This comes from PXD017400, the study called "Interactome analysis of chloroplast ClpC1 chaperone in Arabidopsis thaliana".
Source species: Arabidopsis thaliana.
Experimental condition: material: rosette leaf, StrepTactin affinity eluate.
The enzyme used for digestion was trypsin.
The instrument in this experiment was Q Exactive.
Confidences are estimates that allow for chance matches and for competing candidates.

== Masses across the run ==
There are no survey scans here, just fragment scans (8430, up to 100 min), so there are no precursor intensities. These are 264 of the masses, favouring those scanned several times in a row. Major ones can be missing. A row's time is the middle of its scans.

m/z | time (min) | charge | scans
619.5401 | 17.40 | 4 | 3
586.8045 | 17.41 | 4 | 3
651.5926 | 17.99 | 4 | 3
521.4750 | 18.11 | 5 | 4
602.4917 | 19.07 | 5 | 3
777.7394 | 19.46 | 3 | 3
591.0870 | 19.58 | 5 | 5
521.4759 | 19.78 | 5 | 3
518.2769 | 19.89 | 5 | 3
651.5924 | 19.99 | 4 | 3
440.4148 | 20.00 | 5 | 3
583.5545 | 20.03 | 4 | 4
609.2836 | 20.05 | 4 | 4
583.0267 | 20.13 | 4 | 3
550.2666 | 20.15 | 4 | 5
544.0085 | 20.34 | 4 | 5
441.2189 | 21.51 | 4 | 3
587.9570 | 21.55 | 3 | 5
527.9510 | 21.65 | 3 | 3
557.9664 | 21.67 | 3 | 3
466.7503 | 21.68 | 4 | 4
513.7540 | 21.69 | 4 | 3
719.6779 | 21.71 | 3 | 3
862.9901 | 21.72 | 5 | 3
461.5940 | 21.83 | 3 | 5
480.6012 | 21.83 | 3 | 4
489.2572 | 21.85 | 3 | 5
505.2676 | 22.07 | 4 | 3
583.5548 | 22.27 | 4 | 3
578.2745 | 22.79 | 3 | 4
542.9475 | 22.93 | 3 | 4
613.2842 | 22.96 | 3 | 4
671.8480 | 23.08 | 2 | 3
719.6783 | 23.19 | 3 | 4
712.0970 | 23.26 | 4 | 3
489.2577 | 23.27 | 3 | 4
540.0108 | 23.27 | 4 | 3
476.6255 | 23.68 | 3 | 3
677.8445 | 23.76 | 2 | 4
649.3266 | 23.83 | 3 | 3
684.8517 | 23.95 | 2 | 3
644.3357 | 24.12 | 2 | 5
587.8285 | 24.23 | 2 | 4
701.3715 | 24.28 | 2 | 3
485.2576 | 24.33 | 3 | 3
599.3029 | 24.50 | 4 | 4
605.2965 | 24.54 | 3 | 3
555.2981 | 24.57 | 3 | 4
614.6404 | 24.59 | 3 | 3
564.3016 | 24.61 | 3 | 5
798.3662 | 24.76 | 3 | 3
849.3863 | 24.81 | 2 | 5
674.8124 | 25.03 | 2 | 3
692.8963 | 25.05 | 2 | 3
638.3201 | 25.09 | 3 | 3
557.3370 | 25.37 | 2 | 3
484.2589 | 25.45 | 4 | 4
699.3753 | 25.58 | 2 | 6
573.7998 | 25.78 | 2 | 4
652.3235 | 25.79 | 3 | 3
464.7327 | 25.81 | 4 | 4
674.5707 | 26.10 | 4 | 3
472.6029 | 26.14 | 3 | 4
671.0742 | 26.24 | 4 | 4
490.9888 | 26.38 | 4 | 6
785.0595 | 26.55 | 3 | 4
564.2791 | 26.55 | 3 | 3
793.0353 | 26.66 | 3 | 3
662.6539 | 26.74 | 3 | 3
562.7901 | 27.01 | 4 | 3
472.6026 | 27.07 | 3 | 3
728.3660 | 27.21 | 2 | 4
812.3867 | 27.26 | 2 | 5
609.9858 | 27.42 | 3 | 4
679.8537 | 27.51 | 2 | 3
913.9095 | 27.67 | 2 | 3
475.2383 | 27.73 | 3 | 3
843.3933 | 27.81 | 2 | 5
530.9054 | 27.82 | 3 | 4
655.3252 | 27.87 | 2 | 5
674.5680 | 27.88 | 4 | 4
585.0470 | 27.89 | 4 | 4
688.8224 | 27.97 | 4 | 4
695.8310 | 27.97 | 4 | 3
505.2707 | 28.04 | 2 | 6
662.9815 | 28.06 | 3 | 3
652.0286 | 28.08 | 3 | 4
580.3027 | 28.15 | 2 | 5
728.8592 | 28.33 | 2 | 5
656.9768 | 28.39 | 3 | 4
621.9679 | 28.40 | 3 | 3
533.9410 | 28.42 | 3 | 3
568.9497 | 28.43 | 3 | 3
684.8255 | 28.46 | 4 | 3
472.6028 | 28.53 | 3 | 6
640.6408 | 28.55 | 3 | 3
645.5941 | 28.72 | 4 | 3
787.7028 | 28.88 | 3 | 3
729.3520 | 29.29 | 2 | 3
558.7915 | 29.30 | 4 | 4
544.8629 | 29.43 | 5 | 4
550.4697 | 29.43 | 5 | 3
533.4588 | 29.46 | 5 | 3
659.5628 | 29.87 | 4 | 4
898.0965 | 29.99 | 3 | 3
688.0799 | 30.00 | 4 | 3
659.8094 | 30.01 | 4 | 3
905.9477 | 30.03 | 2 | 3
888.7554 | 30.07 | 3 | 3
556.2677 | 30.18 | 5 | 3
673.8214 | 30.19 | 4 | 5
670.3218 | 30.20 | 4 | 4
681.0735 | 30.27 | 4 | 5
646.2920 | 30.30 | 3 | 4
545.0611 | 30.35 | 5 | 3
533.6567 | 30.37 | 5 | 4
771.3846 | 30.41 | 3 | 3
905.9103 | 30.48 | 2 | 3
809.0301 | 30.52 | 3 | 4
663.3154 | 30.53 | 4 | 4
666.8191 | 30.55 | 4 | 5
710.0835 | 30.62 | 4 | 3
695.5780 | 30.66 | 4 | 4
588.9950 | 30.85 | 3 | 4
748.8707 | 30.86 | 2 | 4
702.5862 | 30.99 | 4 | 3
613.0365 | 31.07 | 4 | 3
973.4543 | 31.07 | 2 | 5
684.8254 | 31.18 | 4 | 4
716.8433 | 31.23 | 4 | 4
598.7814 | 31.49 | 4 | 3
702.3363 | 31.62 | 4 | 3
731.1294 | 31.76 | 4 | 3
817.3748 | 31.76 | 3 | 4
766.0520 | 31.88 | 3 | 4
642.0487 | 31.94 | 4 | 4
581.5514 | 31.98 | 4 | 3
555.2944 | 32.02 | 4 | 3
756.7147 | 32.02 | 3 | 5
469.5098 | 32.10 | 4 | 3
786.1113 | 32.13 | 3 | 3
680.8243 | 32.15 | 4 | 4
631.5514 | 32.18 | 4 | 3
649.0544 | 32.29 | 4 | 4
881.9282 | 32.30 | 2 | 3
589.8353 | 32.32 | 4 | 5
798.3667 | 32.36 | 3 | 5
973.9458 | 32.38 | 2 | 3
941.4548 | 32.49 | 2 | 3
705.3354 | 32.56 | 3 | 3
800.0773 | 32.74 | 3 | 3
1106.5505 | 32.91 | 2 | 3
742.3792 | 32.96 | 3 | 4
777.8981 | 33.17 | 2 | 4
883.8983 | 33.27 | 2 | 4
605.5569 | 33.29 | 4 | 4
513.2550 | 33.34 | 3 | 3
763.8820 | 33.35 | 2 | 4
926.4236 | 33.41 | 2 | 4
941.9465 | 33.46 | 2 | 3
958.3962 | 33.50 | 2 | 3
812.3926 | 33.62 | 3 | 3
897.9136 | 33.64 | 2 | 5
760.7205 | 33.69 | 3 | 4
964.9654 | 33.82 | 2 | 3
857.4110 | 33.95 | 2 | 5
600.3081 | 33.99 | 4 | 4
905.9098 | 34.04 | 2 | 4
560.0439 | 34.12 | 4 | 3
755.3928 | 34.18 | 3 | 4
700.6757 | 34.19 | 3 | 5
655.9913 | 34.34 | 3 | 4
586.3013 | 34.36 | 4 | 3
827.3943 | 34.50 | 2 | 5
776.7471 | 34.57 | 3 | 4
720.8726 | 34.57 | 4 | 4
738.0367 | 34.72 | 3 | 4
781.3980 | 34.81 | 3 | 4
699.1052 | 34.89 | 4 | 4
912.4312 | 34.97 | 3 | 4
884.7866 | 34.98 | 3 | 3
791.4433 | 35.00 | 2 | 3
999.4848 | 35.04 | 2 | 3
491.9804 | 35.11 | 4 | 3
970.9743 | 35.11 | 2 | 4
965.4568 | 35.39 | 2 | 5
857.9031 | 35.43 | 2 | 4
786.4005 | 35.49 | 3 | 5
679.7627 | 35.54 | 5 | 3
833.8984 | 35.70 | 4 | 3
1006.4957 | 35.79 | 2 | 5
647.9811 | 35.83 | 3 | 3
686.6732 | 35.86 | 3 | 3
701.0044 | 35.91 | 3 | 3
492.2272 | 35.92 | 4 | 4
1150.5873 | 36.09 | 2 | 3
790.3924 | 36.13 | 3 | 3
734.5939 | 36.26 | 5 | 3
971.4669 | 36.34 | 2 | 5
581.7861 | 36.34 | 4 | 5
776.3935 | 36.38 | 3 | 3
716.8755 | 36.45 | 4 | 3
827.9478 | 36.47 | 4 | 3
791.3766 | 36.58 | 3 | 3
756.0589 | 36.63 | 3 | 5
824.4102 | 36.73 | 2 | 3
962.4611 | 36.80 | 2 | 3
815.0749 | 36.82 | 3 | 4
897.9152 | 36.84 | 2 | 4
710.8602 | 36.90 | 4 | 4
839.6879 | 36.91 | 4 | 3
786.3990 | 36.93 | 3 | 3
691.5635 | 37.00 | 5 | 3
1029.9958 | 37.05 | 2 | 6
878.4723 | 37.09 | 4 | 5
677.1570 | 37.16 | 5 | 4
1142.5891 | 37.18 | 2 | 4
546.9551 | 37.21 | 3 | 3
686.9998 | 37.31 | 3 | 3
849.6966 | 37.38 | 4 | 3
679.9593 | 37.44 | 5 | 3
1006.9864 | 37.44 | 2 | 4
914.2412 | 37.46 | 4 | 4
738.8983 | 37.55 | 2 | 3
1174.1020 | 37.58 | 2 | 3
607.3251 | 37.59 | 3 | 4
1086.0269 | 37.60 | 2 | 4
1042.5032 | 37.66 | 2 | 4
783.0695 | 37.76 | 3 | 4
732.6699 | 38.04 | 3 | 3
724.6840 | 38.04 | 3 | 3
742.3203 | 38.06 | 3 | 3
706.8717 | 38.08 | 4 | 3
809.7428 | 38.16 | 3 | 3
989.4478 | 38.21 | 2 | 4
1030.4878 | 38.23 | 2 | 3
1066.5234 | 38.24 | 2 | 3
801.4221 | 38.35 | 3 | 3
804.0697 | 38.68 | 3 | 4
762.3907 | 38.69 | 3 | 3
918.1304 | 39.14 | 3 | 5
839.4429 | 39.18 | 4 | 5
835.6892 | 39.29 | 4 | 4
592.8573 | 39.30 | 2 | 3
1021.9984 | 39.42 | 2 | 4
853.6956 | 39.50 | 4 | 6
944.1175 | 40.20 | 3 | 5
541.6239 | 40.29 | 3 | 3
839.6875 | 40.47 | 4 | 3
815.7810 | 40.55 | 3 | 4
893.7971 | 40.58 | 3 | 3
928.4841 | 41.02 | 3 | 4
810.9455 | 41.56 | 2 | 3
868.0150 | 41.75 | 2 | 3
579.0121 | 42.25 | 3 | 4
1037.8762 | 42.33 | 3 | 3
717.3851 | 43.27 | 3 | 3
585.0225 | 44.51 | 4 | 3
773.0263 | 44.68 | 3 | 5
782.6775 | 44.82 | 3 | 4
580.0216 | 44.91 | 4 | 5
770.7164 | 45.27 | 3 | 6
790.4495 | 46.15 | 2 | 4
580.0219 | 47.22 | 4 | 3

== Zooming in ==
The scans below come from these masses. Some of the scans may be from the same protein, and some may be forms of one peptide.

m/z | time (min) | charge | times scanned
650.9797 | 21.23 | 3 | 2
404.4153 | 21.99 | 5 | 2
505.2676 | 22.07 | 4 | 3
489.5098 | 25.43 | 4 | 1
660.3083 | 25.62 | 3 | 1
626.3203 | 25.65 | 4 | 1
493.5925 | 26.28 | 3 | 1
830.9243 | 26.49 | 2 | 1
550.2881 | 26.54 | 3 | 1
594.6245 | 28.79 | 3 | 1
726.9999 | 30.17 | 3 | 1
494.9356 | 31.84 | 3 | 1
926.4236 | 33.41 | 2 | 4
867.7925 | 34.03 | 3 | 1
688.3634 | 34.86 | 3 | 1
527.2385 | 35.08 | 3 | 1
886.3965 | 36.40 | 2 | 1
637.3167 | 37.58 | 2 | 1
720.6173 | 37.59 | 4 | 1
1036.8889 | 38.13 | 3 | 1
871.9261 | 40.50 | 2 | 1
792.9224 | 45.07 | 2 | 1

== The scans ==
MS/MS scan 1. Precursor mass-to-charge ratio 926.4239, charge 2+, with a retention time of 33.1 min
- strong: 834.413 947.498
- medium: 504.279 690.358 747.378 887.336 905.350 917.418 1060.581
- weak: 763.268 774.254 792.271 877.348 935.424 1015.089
Plausible peptides:
#1 DSKYNC[Carbamidomethyl]HLMENIEAK (0.20)
#2 QEDDSTDLVTMVDGLGR isolated at M+1 (0.15)
The fragments do not clearly separate these candidates.
Protein: Isopentenyl-diphosphate Delta-isomerase II, chloroplastic (IPP2, Q42553), if the peptide is right
Matched peaks (top candidate): 834.41 y7; 887.34 b7-18; 905.35 b7; 917.42 precursor-18^2; 947.50 y8

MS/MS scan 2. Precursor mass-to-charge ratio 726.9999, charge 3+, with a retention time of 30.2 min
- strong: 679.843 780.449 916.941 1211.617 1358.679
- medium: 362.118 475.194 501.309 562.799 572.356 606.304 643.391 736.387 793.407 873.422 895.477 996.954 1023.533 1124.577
Plausible peptides:
#1 WC[Carbamidomethyl]SC[Carbamidomethyl]NIFSTQDHAAAAIAR (0.99)
Protein: Adenosylhomocysteinase 1 (SAHH1, O23255) (or a close relative)
Matched peaks: 475.19 SC[Carbamidomethyl]NI internal; 501.31 y5; 562.80 y11^2; 572.36 y6; 606.30 y12^2; 643.39 y7; 679.84 y13^2; 736.39 y14^2; 780.45 y8; 793.41 y15^2; 873.42 y16^2; 895.48 y9; 916.94 y17^2; 996.95 y18^2; 1023.53 y10; 1124.58 y11; 1211.62 y12; 1358.68 y13

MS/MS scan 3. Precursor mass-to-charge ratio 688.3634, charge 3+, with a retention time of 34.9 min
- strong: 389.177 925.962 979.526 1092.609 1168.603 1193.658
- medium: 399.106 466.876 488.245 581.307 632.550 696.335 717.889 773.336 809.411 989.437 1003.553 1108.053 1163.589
Plausible peptides:
#1 VLEDGDLQTLGIIDYDKR (0.90)
Protein: Carotenoid 9,10(9',10')-cleavage dioxygenase 1 (CCD1, O65572)
Matched peaks: 581.31 y4; 696.34 y5; 809.41 y6; 925.96 y16^2; 979.53 y8; 1092.61 y9; 1193.66 y10

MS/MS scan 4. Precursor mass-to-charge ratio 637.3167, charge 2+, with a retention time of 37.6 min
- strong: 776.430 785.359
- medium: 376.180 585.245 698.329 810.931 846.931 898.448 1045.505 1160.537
Plausible peptides:
#1 IDFLSLSYC[Carbamidomethyl]R (0.99)
Protein: Pyruvate kinase (At2g36580, Q9SJQ0)
Matched peaks: 376.18 b3; 585.25 y4; 698.33 y5; 776.43 b7; 785.36 y6; 898.45 y7; 1045.51 y8; 1160.54 y9

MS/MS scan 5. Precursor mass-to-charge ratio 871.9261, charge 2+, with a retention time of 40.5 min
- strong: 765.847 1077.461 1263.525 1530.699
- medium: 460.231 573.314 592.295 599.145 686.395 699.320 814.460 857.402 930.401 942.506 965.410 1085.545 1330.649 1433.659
Plausible peptides:
#1 VIPGLGEFGDRYFGTD (0.90)
Protein: Uridine/cytidine kinase UKL1, chloroplastic (UKL1, Q9FKS0) (or a close relative)
Matched peaks: 765.85 y14^2; 930.40 y8; 1077.46 y9; 1263.53 y11; 1433.66 y13; 1530.70 y14

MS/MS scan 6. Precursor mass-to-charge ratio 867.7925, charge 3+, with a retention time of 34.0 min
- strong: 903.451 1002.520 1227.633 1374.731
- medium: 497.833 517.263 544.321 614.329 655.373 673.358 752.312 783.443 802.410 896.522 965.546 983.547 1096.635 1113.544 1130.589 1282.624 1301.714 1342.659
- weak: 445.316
Plausible peptides:
#1 GLLGDKAQISIYDPQVTEEQIQR (0.99)
Protein: UDP-glucose 6-dehydrogenase 4 (UGD4, Q9FM01)
Matched peaks: 544.32 y4; 614.33 y10^2; 655.37 b7; 673.36 y5; 783.44 b8; 802.41 y6; 896.52 b9; 903.45 y7; 965.55 b10-18; 983.55 b10; 1002.52 y8; 1096.64 b11; 1113.54 y9-17; 1130.59 y9; 1227.63 y10; 1342.66 y11; 1374.73 b13

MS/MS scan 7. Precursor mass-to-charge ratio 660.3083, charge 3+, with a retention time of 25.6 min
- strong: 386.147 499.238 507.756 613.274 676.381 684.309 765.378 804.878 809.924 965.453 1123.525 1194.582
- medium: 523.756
Plausible peptides:
#1 [Formyl]-GHYLNATAGTC[Carbamidomethyl]EEMIKR (0.80)
#2 [Formyl]-GHYLNATAGTC[Carbamidomethyl]EEMLKR (0.10)
Leucine and isoleucine cannot be told apart here.
Protein: Ribulose bisphosphate carboxylase large chain (rbcL, O03042) (or a close relative)
Matched peaks (top candidate): 386.15 b3; 499.24 b4; 613.27 b5; 676.38 y5; 684.31 b6; 965.45 y7; 1123.53 y9

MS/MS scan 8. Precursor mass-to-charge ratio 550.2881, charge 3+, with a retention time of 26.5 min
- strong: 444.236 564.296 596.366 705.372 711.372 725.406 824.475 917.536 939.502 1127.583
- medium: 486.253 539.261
Plausible peptides:
#1 NLFFSTDVEK[Carbamidomethyl]HVR (0.50)
#2 NLFFSTDVEKH[Carbamidomethyl]VR (0.20)
The doubt is over which residue is modified.
Protein: UDP-glucose 6-dehydrogenase 4 (UGD4, Q9FM01) (or a close relative), if the peptide is right
Matched peaks (top candidate): 564.30 y9^2; 596.37 y4; 725.41 y5; 824.48 y6; 939.50 y7; 1127.58 y9

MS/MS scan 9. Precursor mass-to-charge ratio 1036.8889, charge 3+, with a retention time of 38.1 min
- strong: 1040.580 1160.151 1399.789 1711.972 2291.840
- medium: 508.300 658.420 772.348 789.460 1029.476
Plausible peptides:
#1 VAGSSTSAEPAAPASLGLAAGPTILETVKENAK (0.60)
Protein: Monothiol glutaredoxin-S17 (GRXS17, Q9ZPH2), if the peptide is right
Matched peaks: 772.35 b9-18; 789.46 y7; 1029.48 b12; 1040.58 y21^2; 1160.15 y24^2; 1399.79 y13; 1711.97 y17

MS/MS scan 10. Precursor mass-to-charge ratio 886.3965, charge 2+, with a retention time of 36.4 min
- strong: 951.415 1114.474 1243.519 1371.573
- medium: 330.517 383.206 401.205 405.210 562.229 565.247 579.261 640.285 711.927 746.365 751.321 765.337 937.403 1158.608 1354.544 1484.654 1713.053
Plausible peptides:
#1 GETLQEYWWC[Propionamide]TER (0.90)
Protein: Adenosylhomocysteinase 1 (SAHH1, O23255) (or a close relative)
Matched peaks: 401.21 b4; 405.21 y3; 562.23 y4-17; 579.26 y4; 640.29 b6-18; 765.34 y5; 951.42 y6; 1114.47 y7; 1243.52 y8; 1354.54 y9-17; 1371.57 y9; 1484.65 y10

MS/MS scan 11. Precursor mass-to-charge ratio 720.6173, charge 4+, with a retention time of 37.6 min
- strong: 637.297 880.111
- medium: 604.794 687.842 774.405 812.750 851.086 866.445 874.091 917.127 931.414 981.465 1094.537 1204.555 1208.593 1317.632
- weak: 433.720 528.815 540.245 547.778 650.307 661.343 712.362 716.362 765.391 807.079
Plausible peptides:
#1 QGVEKMDGPPKFLMLNLNEIESSFR (0.60)
Protein: hypothetical protein (AT9943_LOCUS7936, A0A7G2E9Q5), if the peptide is right
Matched peaks: 547.78 y9^2; 604.79 y10^2; 661.34 y11^2; 716.36 precursor-17^4; 774.41 y13-18^2; 981.47 y8; 1208.59 y10

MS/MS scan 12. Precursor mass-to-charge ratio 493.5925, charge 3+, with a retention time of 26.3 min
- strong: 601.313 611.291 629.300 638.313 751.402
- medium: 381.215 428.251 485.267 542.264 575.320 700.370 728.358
Plausible peptides:
#1 GRDVNSVLEQYAK (0.90)
Protein: Uridine/cytidine kinase UKL1, chloroplastic (UKL1, Q9FKS0)
Matched peaks: 381.22 y3; 542.26 b5; 611.29 b6-18; 629.30 b6; 638.31 y5; 700.37 a7; 728.36 b7; 751.40 y6

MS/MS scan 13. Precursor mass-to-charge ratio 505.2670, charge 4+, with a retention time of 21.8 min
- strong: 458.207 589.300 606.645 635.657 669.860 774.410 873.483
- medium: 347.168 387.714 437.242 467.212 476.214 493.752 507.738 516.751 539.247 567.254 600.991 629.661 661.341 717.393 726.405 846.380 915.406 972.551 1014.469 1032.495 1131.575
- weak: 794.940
Plausible peptides:
#1 LSGGDHIHAGTVVGKLEGDR (0.99)
Protein: Ribulose bisphosphate carboxylase large chain (rbcL, O03042)
Matched peaks: 347.17 y3; 387.71 y7^2; 437.24 y8^2; 458.21 y4-18; 476.21 y4; 567.25 b6; 589.30 y5; 606.65 y18^3; 635.66 y19^3; 661.34 y13-17^2; 669.86 y13^2; 717.39 y6; 726.41 y14^2; 774.41 y7; 794.94 y15^2; 873.48 y8; 972.55 y9

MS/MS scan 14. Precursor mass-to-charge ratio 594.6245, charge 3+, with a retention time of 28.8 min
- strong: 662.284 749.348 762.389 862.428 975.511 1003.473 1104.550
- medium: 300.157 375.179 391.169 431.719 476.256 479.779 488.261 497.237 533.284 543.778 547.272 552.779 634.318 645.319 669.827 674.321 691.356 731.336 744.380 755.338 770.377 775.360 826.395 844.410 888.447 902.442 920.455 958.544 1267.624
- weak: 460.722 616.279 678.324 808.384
Plausible peptides:
#1 EISNAYEILSDDEKR (0.99)
Protein: Uncharacterized protein (C24_LOCUS20762, A0A5S9Y0X2)
Matched peaks: 375.18 y6^2; 431.72 y7^2; 488.26 y8^2; 497.24 b5-18; 543.78 y9-18^2; 552.78 y9^2; 634.32 y10^2; 669.83 y11^2; 731.34 y6-18; 749.35 y6; 770.38 y13^2; 844.41 y7-18; 862.43 y7; 902.44 b8-18; 975.51 y8; 1104.55 y9; 1267.62 y10

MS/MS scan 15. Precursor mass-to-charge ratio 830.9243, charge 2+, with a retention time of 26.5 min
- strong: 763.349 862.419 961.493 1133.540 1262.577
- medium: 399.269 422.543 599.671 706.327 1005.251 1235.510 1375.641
Plausible peptides:
#1 TAIIEGDVVGGTC[Carbamidomethyl]VNR (0.90)
Protein: Dihydrolipoyl dehydrogenase 1, chloroplastic (LPD1, A8MS68) (or a close relative)
Matched peaks: 706.33 y6; 763.35 y7; 862.42 y8; 961.49 y9; 1133.54 y11; 1262.58 y12; 1375.64 y13

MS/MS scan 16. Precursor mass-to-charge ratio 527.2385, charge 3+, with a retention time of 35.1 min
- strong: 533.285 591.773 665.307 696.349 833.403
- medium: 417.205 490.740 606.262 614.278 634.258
Plausible peptides:
#1 SYFDSFHYPFNR (0.99)
Protein: Cytosolic endo-beta-N-acetylglucosaminidase 1 (ENGASE1, F4JZC2)
Matched peaks: 417.21 y6^2; 490.74 y7^2; 533.29 y4; 591.77 y9^2; 665.31 y10^2; 696.35 y5; 833.40 y6

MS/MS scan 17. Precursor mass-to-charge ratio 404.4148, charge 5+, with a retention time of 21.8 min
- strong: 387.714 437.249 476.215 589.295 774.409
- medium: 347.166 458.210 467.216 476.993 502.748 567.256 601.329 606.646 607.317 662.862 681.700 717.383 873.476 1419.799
Same neutral mass as scan 13, in a different charge state and at about the same time. Shared peaks include scan 13's y4, y5, y6, y7, y7^2, y8, y8^2 and y18^3.
Plausible peptides:
#1 LSGGDHIHAGTVVGKLEGDR (0.90)
Protein: Ribulose bisphosphate carboxylase large chain (rbcL, O03042)
Matched peaks: 347.17 y3; 387.71 y7^2; 437.25 y8^2; 476.22 y4; 567.26 b6; 589.30 y5; 601.33 y12^2; 606.65 y18^3; 717.38 y6; 774.41 y7; 873.48 y8

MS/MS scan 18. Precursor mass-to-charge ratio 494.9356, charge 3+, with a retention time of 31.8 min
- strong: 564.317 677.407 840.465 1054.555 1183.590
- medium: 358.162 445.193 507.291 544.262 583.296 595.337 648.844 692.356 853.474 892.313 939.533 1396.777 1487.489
Plausible peptides:
#1 VSLEDVYLGTMKK (0.99)
Protein: Chaperone protein dnaJ 3 (ATJ3, Q94AW8)
Matched peaks: 358.16 LED internal; 445.19 SLED internal; 507.29 y4; 544.26 b5; 564.32 y5; 583.30 y10-18^2; 648.84 y11^2; 677.41 y6; 692.36 y12^2; 840.47 y7; 939.53 y8; 1054.56 y9; 1183.59 y10

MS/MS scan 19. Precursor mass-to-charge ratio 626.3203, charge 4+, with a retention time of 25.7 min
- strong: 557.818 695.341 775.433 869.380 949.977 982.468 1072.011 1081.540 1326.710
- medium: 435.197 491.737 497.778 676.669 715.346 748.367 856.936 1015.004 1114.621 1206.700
Plausible peptides:
#1 IFVDEGEEEKPDPNKPYTLGPK (0.90)
Protein: Xyloglucan 6-xylosyltransferase 2 (XXT2, O22775)
Matched peaks: 557.82 y10^2; 676.67 y18^3; 775.43 y7; 856.94 y15^2; 949.98 y17^2; 1072.01 y19^2; 1114.62 y10; 1326.71 y12

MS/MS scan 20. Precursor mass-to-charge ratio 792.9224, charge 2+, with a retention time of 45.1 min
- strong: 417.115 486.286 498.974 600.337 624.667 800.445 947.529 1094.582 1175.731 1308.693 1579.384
Plausible peptides:
#1 FELTFFSLNPELK (0.90)
Protein: Conserved oligomeric Golgi complex subunit 2 (AT9943_LOCUS16582, A0A7G2F0N3)
Matched peaks: 486.29 y4; 600.34 y5; 800.45 y7; 947.53 y8; 1094.58 y9; 1308.69 y11

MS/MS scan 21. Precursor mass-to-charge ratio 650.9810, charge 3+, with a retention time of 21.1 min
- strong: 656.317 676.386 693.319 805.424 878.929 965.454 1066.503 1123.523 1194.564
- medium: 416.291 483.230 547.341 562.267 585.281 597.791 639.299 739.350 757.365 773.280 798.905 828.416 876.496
Plausible peptides:
#1 GHYLNATAGTC[Carbamidomethyl]EEMIKR (0.50)
#2 GHYLNATAGTC[Carbamidomethyl]EEMLKR (0.50)
Leucine and isoleucine cannot be told apart here.
Protein: Ribulose bisphosphate carboxylase large chain (rbcL, O03042) (or a close relative)
Matched peaks (top candidate): 483.23 y7^2; 547.34 y4; 562.27 y9^2; 585.28 b5; 597.79 y10^2; 639.30 b6-17; 656.32 b6; 676.39 y5; 739.35 b7-18; 757.37 b7; 805.42 y6; 828.42 b8; 878.93 y15^2; 965.45 y7; 1066.50 y8; 1123.52 y9; 1194.56 y10

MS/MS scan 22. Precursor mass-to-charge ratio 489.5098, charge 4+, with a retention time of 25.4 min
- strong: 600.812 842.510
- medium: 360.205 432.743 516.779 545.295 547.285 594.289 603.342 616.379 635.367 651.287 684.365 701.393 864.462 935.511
Plausible peptides:
#1 GGDNHVAVDLITQHIHTK (0.60)
Protein: Uridine/cytidine kinase UKL1, chloroplastic (UKL1, Q9FKS0), if the peptide is right
Matched peaks: 432.74 y7^2; 603.34 y10^2; 635.37 y5; 651.29 b7; 864.46 y7

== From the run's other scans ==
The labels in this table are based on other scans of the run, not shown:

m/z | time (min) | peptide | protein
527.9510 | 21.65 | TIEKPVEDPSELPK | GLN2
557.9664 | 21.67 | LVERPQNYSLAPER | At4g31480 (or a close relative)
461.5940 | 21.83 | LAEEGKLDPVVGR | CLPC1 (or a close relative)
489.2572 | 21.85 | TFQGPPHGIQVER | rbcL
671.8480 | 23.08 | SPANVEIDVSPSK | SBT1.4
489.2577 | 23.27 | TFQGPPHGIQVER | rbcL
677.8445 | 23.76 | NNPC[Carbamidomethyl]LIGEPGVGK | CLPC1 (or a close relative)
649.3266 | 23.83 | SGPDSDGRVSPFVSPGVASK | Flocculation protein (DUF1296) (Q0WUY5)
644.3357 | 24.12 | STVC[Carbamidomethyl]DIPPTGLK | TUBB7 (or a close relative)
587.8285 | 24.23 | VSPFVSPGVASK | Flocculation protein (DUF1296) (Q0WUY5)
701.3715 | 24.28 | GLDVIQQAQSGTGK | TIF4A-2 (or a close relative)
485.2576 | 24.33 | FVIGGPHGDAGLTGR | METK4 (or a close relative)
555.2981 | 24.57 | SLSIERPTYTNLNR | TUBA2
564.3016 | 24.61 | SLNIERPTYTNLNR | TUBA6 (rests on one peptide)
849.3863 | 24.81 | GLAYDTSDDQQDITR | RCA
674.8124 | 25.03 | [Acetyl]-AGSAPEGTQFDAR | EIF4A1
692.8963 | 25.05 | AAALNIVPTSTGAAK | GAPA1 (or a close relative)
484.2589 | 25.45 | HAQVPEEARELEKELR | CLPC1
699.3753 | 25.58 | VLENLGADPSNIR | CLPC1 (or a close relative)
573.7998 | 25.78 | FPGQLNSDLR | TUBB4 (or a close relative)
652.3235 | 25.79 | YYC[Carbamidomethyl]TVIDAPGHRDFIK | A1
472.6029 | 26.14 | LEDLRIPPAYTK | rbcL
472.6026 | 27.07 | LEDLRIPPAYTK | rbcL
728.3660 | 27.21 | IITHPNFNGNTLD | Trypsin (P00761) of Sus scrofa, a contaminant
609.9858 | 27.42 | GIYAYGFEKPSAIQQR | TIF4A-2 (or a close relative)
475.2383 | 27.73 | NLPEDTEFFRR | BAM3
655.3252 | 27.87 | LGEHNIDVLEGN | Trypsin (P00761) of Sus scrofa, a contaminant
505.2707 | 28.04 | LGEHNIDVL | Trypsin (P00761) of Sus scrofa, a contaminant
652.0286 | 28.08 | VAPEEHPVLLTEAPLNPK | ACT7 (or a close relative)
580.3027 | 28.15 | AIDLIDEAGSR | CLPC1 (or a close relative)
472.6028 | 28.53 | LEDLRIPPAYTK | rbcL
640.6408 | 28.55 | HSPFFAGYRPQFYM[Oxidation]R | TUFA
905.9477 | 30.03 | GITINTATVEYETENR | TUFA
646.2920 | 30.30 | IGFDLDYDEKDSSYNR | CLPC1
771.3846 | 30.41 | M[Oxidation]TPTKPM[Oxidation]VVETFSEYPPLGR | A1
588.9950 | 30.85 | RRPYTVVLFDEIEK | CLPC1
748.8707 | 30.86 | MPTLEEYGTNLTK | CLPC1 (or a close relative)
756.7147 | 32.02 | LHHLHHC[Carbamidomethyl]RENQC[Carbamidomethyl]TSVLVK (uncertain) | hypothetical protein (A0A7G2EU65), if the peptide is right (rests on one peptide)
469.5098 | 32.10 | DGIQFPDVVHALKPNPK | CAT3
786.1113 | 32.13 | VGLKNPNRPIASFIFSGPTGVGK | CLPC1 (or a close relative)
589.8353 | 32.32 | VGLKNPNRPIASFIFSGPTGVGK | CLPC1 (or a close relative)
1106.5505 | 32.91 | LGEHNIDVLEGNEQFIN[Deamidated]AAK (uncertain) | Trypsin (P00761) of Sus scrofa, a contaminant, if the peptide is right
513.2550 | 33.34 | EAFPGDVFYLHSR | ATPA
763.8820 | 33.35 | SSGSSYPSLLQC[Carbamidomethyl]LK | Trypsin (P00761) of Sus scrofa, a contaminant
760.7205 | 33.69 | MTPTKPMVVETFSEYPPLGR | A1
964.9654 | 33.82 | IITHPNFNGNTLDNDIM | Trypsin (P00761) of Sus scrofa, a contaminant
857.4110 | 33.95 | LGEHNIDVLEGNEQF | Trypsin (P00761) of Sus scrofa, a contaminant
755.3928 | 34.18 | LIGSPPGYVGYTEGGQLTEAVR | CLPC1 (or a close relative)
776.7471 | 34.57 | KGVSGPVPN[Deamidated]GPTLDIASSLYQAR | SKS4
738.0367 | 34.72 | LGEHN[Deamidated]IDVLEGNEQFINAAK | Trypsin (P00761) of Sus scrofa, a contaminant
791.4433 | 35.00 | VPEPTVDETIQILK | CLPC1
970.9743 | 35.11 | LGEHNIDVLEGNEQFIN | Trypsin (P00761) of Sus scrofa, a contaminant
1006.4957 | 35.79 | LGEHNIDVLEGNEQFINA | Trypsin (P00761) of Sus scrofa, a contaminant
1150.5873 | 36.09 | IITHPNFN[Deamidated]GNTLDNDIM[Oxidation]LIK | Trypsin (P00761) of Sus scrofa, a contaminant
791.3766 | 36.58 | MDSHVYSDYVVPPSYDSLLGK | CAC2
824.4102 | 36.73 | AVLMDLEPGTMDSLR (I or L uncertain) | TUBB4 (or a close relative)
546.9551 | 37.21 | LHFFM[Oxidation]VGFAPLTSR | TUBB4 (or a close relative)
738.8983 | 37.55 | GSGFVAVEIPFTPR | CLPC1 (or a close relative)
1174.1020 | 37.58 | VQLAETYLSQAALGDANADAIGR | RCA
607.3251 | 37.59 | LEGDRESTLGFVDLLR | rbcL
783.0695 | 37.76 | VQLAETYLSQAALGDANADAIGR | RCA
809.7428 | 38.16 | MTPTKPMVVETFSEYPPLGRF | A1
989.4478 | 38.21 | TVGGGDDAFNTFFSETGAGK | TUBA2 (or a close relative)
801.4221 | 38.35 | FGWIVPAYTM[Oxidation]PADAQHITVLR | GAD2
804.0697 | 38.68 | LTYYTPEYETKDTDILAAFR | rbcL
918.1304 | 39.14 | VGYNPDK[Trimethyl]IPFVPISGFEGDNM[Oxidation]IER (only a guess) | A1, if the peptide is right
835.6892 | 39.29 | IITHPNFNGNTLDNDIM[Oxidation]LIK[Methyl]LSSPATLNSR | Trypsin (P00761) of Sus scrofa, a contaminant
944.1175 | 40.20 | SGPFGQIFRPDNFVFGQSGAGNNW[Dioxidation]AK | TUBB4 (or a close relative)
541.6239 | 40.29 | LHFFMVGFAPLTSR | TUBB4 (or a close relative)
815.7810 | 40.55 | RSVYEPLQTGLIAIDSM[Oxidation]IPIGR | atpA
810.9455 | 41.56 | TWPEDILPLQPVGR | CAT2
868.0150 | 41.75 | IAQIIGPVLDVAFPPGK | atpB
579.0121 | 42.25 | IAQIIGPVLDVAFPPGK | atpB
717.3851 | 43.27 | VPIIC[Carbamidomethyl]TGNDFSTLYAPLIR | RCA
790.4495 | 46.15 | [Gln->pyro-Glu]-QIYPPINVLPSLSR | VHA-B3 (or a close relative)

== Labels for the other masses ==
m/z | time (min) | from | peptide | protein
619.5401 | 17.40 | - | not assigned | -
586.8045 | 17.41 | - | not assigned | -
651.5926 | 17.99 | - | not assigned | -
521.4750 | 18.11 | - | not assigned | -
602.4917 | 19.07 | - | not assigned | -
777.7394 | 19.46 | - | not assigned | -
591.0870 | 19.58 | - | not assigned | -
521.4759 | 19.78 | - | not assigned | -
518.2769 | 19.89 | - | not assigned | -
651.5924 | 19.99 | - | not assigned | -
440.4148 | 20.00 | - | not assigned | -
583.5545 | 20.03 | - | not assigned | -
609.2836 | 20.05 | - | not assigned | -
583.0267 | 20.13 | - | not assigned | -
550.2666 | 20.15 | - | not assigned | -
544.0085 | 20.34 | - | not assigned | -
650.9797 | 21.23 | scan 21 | GHYLNATAGTC[Carbamidomethyl]EEMIKR (I or L uncertain) | rbcL (or a close relative)
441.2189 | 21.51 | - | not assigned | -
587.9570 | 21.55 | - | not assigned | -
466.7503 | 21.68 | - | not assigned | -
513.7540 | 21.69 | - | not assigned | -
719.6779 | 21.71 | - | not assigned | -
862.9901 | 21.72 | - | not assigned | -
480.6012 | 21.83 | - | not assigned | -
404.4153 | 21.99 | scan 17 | LSGGDHIHAGTVVGKLEGDR | rbcL
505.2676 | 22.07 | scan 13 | LSGGDHIHAGTVVGKLEGDR | rbcL
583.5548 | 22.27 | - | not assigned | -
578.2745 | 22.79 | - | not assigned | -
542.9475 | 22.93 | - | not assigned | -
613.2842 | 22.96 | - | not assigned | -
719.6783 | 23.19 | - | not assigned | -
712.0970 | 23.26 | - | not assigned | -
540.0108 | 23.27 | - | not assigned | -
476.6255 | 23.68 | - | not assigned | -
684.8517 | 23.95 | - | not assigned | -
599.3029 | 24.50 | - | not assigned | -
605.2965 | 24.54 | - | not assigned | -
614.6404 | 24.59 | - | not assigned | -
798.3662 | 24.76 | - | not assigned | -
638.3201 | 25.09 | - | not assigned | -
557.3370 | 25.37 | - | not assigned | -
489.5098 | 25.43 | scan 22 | GGDNHVAVDLITQHIHTK (uncertain) | UKL1, if the peptide is right
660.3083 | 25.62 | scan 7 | [Formyl]-GHYLNATAGTC[Carbamidomethyl]EEMIKR (I or L uncertain) | rbcL (or a close relative)
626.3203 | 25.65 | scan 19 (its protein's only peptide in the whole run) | IFVDEGEEEKPDPNKPYTLGPK | XXT2 (rests on one peptide)
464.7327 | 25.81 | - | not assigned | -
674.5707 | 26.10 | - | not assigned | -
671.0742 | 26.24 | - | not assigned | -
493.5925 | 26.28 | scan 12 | GRDVNSVLEQYAK | UKL1
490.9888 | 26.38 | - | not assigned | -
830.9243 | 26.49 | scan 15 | TAIIEGDVVGGTC[Carbamidomethyl]VNR | LPD1 (or a close relative)
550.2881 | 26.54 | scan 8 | NLFFSTDVEK[Carbamidomethyl]HVR (uncertain) | UGD4 (or a close relative), if the peptide is right
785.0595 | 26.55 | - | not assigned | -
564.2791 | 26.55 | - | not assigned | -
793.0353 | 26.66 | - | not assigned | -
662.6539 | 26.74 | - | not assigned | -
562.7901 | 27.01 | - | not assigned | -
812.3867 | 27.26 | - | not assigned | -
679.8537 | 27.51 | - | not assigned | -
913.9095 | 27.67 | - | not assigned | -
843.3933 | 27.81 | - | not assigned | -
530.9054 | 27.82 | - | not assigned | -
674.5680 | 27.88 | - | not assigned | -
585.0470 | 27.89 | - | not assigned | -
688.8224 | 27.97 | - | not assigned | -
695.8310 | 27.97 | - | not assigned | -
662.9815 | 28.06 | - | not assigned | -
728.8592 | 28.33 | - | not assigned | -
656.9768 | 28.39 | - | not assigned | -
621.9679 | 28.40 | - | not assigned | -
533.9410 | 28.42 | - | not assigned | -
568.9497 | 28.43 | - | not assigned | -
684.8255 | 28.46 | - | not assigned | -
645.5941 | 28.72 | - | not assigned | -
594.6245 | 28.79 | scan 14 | EISNAYEILSDDEKR | Uncharacterized protein (A0A5S9Y0X2)
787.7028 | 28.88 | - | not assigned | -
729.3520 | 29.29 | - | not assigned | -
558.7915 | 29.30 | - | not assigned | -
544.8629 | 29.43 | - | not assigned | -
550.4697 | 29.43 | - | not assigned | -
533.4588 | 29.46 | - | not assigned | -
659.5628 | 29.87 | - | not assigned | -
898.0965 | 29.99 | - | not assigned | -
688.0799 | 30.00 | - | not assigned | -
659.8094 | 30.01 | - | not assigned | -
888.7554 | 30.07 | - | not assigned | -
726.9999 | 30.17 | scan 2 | WC[Carbamidomethyl]SC[Carbamidomethyl]NIFSTQDHAAAAIAR | SAHH1 (or a close relative)
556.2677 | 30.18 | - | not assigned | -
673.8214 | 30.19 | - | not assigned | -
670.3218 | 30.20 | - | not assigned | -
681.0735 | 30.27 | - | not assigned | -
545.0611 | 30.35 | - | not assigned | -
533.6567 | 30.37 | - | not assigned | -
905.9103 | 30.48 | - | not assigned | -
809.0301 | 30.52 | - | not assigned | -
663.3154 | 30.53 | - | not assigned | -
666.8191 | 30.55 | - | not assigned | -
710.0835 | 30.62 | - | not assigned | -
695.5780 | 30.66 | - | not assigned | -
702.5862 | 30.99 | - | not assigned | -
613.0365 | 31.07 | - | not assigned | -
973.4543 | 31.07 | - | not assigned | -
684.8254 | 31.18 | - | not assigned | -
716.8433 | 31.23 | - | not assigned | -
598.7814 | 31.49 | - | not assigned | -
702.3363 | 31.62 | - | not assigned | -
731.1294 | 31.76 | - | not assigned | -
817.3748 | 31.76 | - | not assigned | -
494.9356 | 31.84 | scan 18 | VSLEDVYLGTMKK | ATJ3
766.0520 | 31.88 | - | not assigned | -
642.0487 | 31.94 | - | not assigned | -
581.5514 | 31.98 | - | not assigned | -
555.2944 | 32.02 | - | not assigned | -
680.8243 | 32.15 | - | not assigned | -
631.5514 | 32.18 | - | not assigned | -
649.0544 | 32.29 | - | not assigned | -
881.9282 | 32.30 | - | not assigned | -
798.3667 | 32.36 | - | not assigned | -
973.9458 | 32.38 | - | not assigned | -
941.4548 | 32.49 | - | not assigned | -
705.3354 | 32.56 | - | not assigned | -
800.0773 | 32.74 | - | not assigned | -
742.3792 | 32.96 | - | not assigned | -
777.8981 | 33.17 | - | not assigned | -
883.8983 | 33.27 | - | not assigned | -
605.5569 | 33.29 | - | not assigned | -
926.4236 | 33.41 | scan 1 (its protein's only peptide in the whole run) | DSKYNC[Carbamidomethyl]HLMENIEAK (only a guess) | IPP2, if the peptide is right (rests on one peptide)
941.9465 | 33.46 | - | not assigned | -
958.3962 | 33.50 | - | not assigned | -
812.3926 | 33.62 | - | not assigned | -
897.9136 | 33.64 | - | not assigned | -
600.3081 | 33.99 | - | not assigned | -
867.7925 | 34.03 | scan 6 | GLLGDKAQISIYDPQVTEEQIQR | UGD4
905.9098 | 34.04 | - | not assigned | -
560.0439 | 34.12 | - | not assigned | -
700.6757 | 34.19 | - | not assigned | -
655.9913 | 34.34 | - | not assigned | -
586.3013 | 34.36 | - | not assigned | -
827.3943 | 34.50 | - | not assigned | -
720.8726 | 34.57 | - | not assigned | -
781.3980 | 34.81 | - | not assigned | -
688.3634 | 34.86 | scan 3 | VLEDGDLQTLGIIDYDKR | CCD1
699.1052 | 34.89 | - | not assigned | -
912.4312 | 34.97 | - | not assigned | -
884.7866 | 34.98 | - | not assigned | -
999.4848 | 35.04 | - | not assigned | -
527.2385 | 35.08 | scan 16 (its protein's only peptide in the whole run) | SYFDSFHYPFNR | ENGASE1 (rests on one peptide)
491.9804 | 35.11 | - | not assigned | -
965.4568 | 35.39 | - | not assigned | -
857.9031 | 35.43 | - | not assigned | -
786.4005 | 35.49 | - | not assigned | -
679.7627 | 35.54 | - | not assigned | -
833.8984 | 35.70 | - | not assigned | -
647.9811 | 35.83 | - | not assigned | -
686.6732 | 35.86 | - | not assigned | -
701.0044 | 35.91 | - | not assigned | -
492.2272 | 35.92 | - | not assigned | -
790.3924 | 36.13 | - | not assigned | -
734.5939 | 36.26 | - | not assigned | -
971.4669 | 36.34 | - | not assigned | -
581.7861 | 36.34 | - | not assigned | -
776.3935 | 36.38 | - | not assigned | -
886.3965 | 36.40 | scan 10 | GETLQEYWWC[Propionamide]TER | SAHH1 (or a close relative)
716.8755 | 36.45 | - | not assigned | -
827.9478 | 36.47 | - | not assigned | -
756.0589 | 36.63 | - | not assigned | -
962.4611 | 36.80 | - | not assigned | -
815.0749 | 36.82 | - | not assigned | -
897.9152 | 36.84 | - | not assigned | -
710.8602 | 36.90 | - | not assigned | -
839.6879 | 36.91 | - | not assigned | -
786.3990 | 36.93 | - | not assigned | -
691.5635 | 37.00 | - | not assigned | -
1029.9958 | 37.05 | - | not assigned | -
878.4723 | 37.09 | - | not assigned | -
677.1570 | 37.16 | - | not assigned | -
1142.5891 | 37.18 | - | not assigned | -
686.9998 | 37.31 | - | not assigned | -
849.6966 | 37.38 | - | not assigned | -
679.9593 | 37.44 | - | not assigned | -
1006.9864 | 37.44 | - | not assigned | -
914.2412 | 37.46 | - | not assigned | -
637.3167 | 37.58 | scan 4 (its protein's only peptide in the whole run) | IDFLSLSYC[Carbamidomethyl]R | Pyruvate kinase (Q9SJQ0) (rests on one peptide)
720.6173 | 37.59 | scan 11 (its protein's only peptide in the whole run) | QGVEKMDGPPKFLMLNLNEIESSFR (uncertain) | hypothetical protein (A0A7G2E9Q5), if the peptide is right (rests on one peptide)
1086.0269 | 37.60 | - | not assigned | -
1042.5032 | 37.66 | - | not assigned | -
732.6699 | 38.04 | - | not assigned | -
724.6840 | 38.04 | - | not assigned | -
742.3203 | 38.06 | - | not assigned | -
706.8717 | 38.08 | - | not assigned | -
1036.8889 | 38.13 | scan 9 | VAGSSTSAEPAAPASLGLAAGPTILETVKENAK (uncertain) | GRXS17, if the peptide is right
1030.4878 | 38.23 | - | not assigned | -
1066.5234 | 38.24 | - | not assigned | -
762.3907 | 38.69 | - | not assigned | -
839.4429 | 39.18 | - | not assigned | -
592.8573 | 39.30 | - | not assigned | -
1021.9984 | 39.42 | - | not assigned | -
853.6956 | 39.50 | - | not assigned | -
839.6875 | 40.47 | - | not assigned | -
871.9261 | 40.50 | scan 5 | VIPGLGEFGDRYFGTD | UKL1 (or a close relative)
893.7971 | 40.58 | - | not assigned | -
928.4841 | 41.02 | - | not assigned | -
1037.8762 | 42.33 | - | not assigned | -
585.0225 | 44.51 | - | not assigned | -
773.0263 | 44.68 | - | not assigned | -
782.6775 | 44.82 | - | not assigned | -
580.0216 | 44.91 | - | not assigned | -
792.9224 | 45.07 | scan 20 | FELTFFSLNPELK | Conserved oligomeric Golgi complex subunit 2 (A0A7G2F0N3)
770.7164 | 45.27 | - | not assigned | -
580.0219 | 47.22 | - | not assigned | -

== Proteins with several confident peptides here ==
- Scans 2 and 10: 2 peptides of Adenosylhomocysteinase 1 (SAHH1, O23255). These scans cover residues 83-101 and 111-123 of its 485 residues. Each could also come from a close relative.
- Scans 5 and 12: 2 peptides of Uridine/cytidine kinase UKL1, chloroplastic (UKL1, Q9FKS0). These scans cover residues 209-221 and 467-482 of its 486 residues. 1 of the peptides could also come from a close relative. Scan 22 may belong here too.
- Scans 7, 13, 17 and 21: 2 peptides of Ribulose bisphosphate carboxylase large chain (rbcL, O03042). These scans cover residues 237-253 and 320-339 of its 479 residues. 1 of the peptides could also come from a close relative.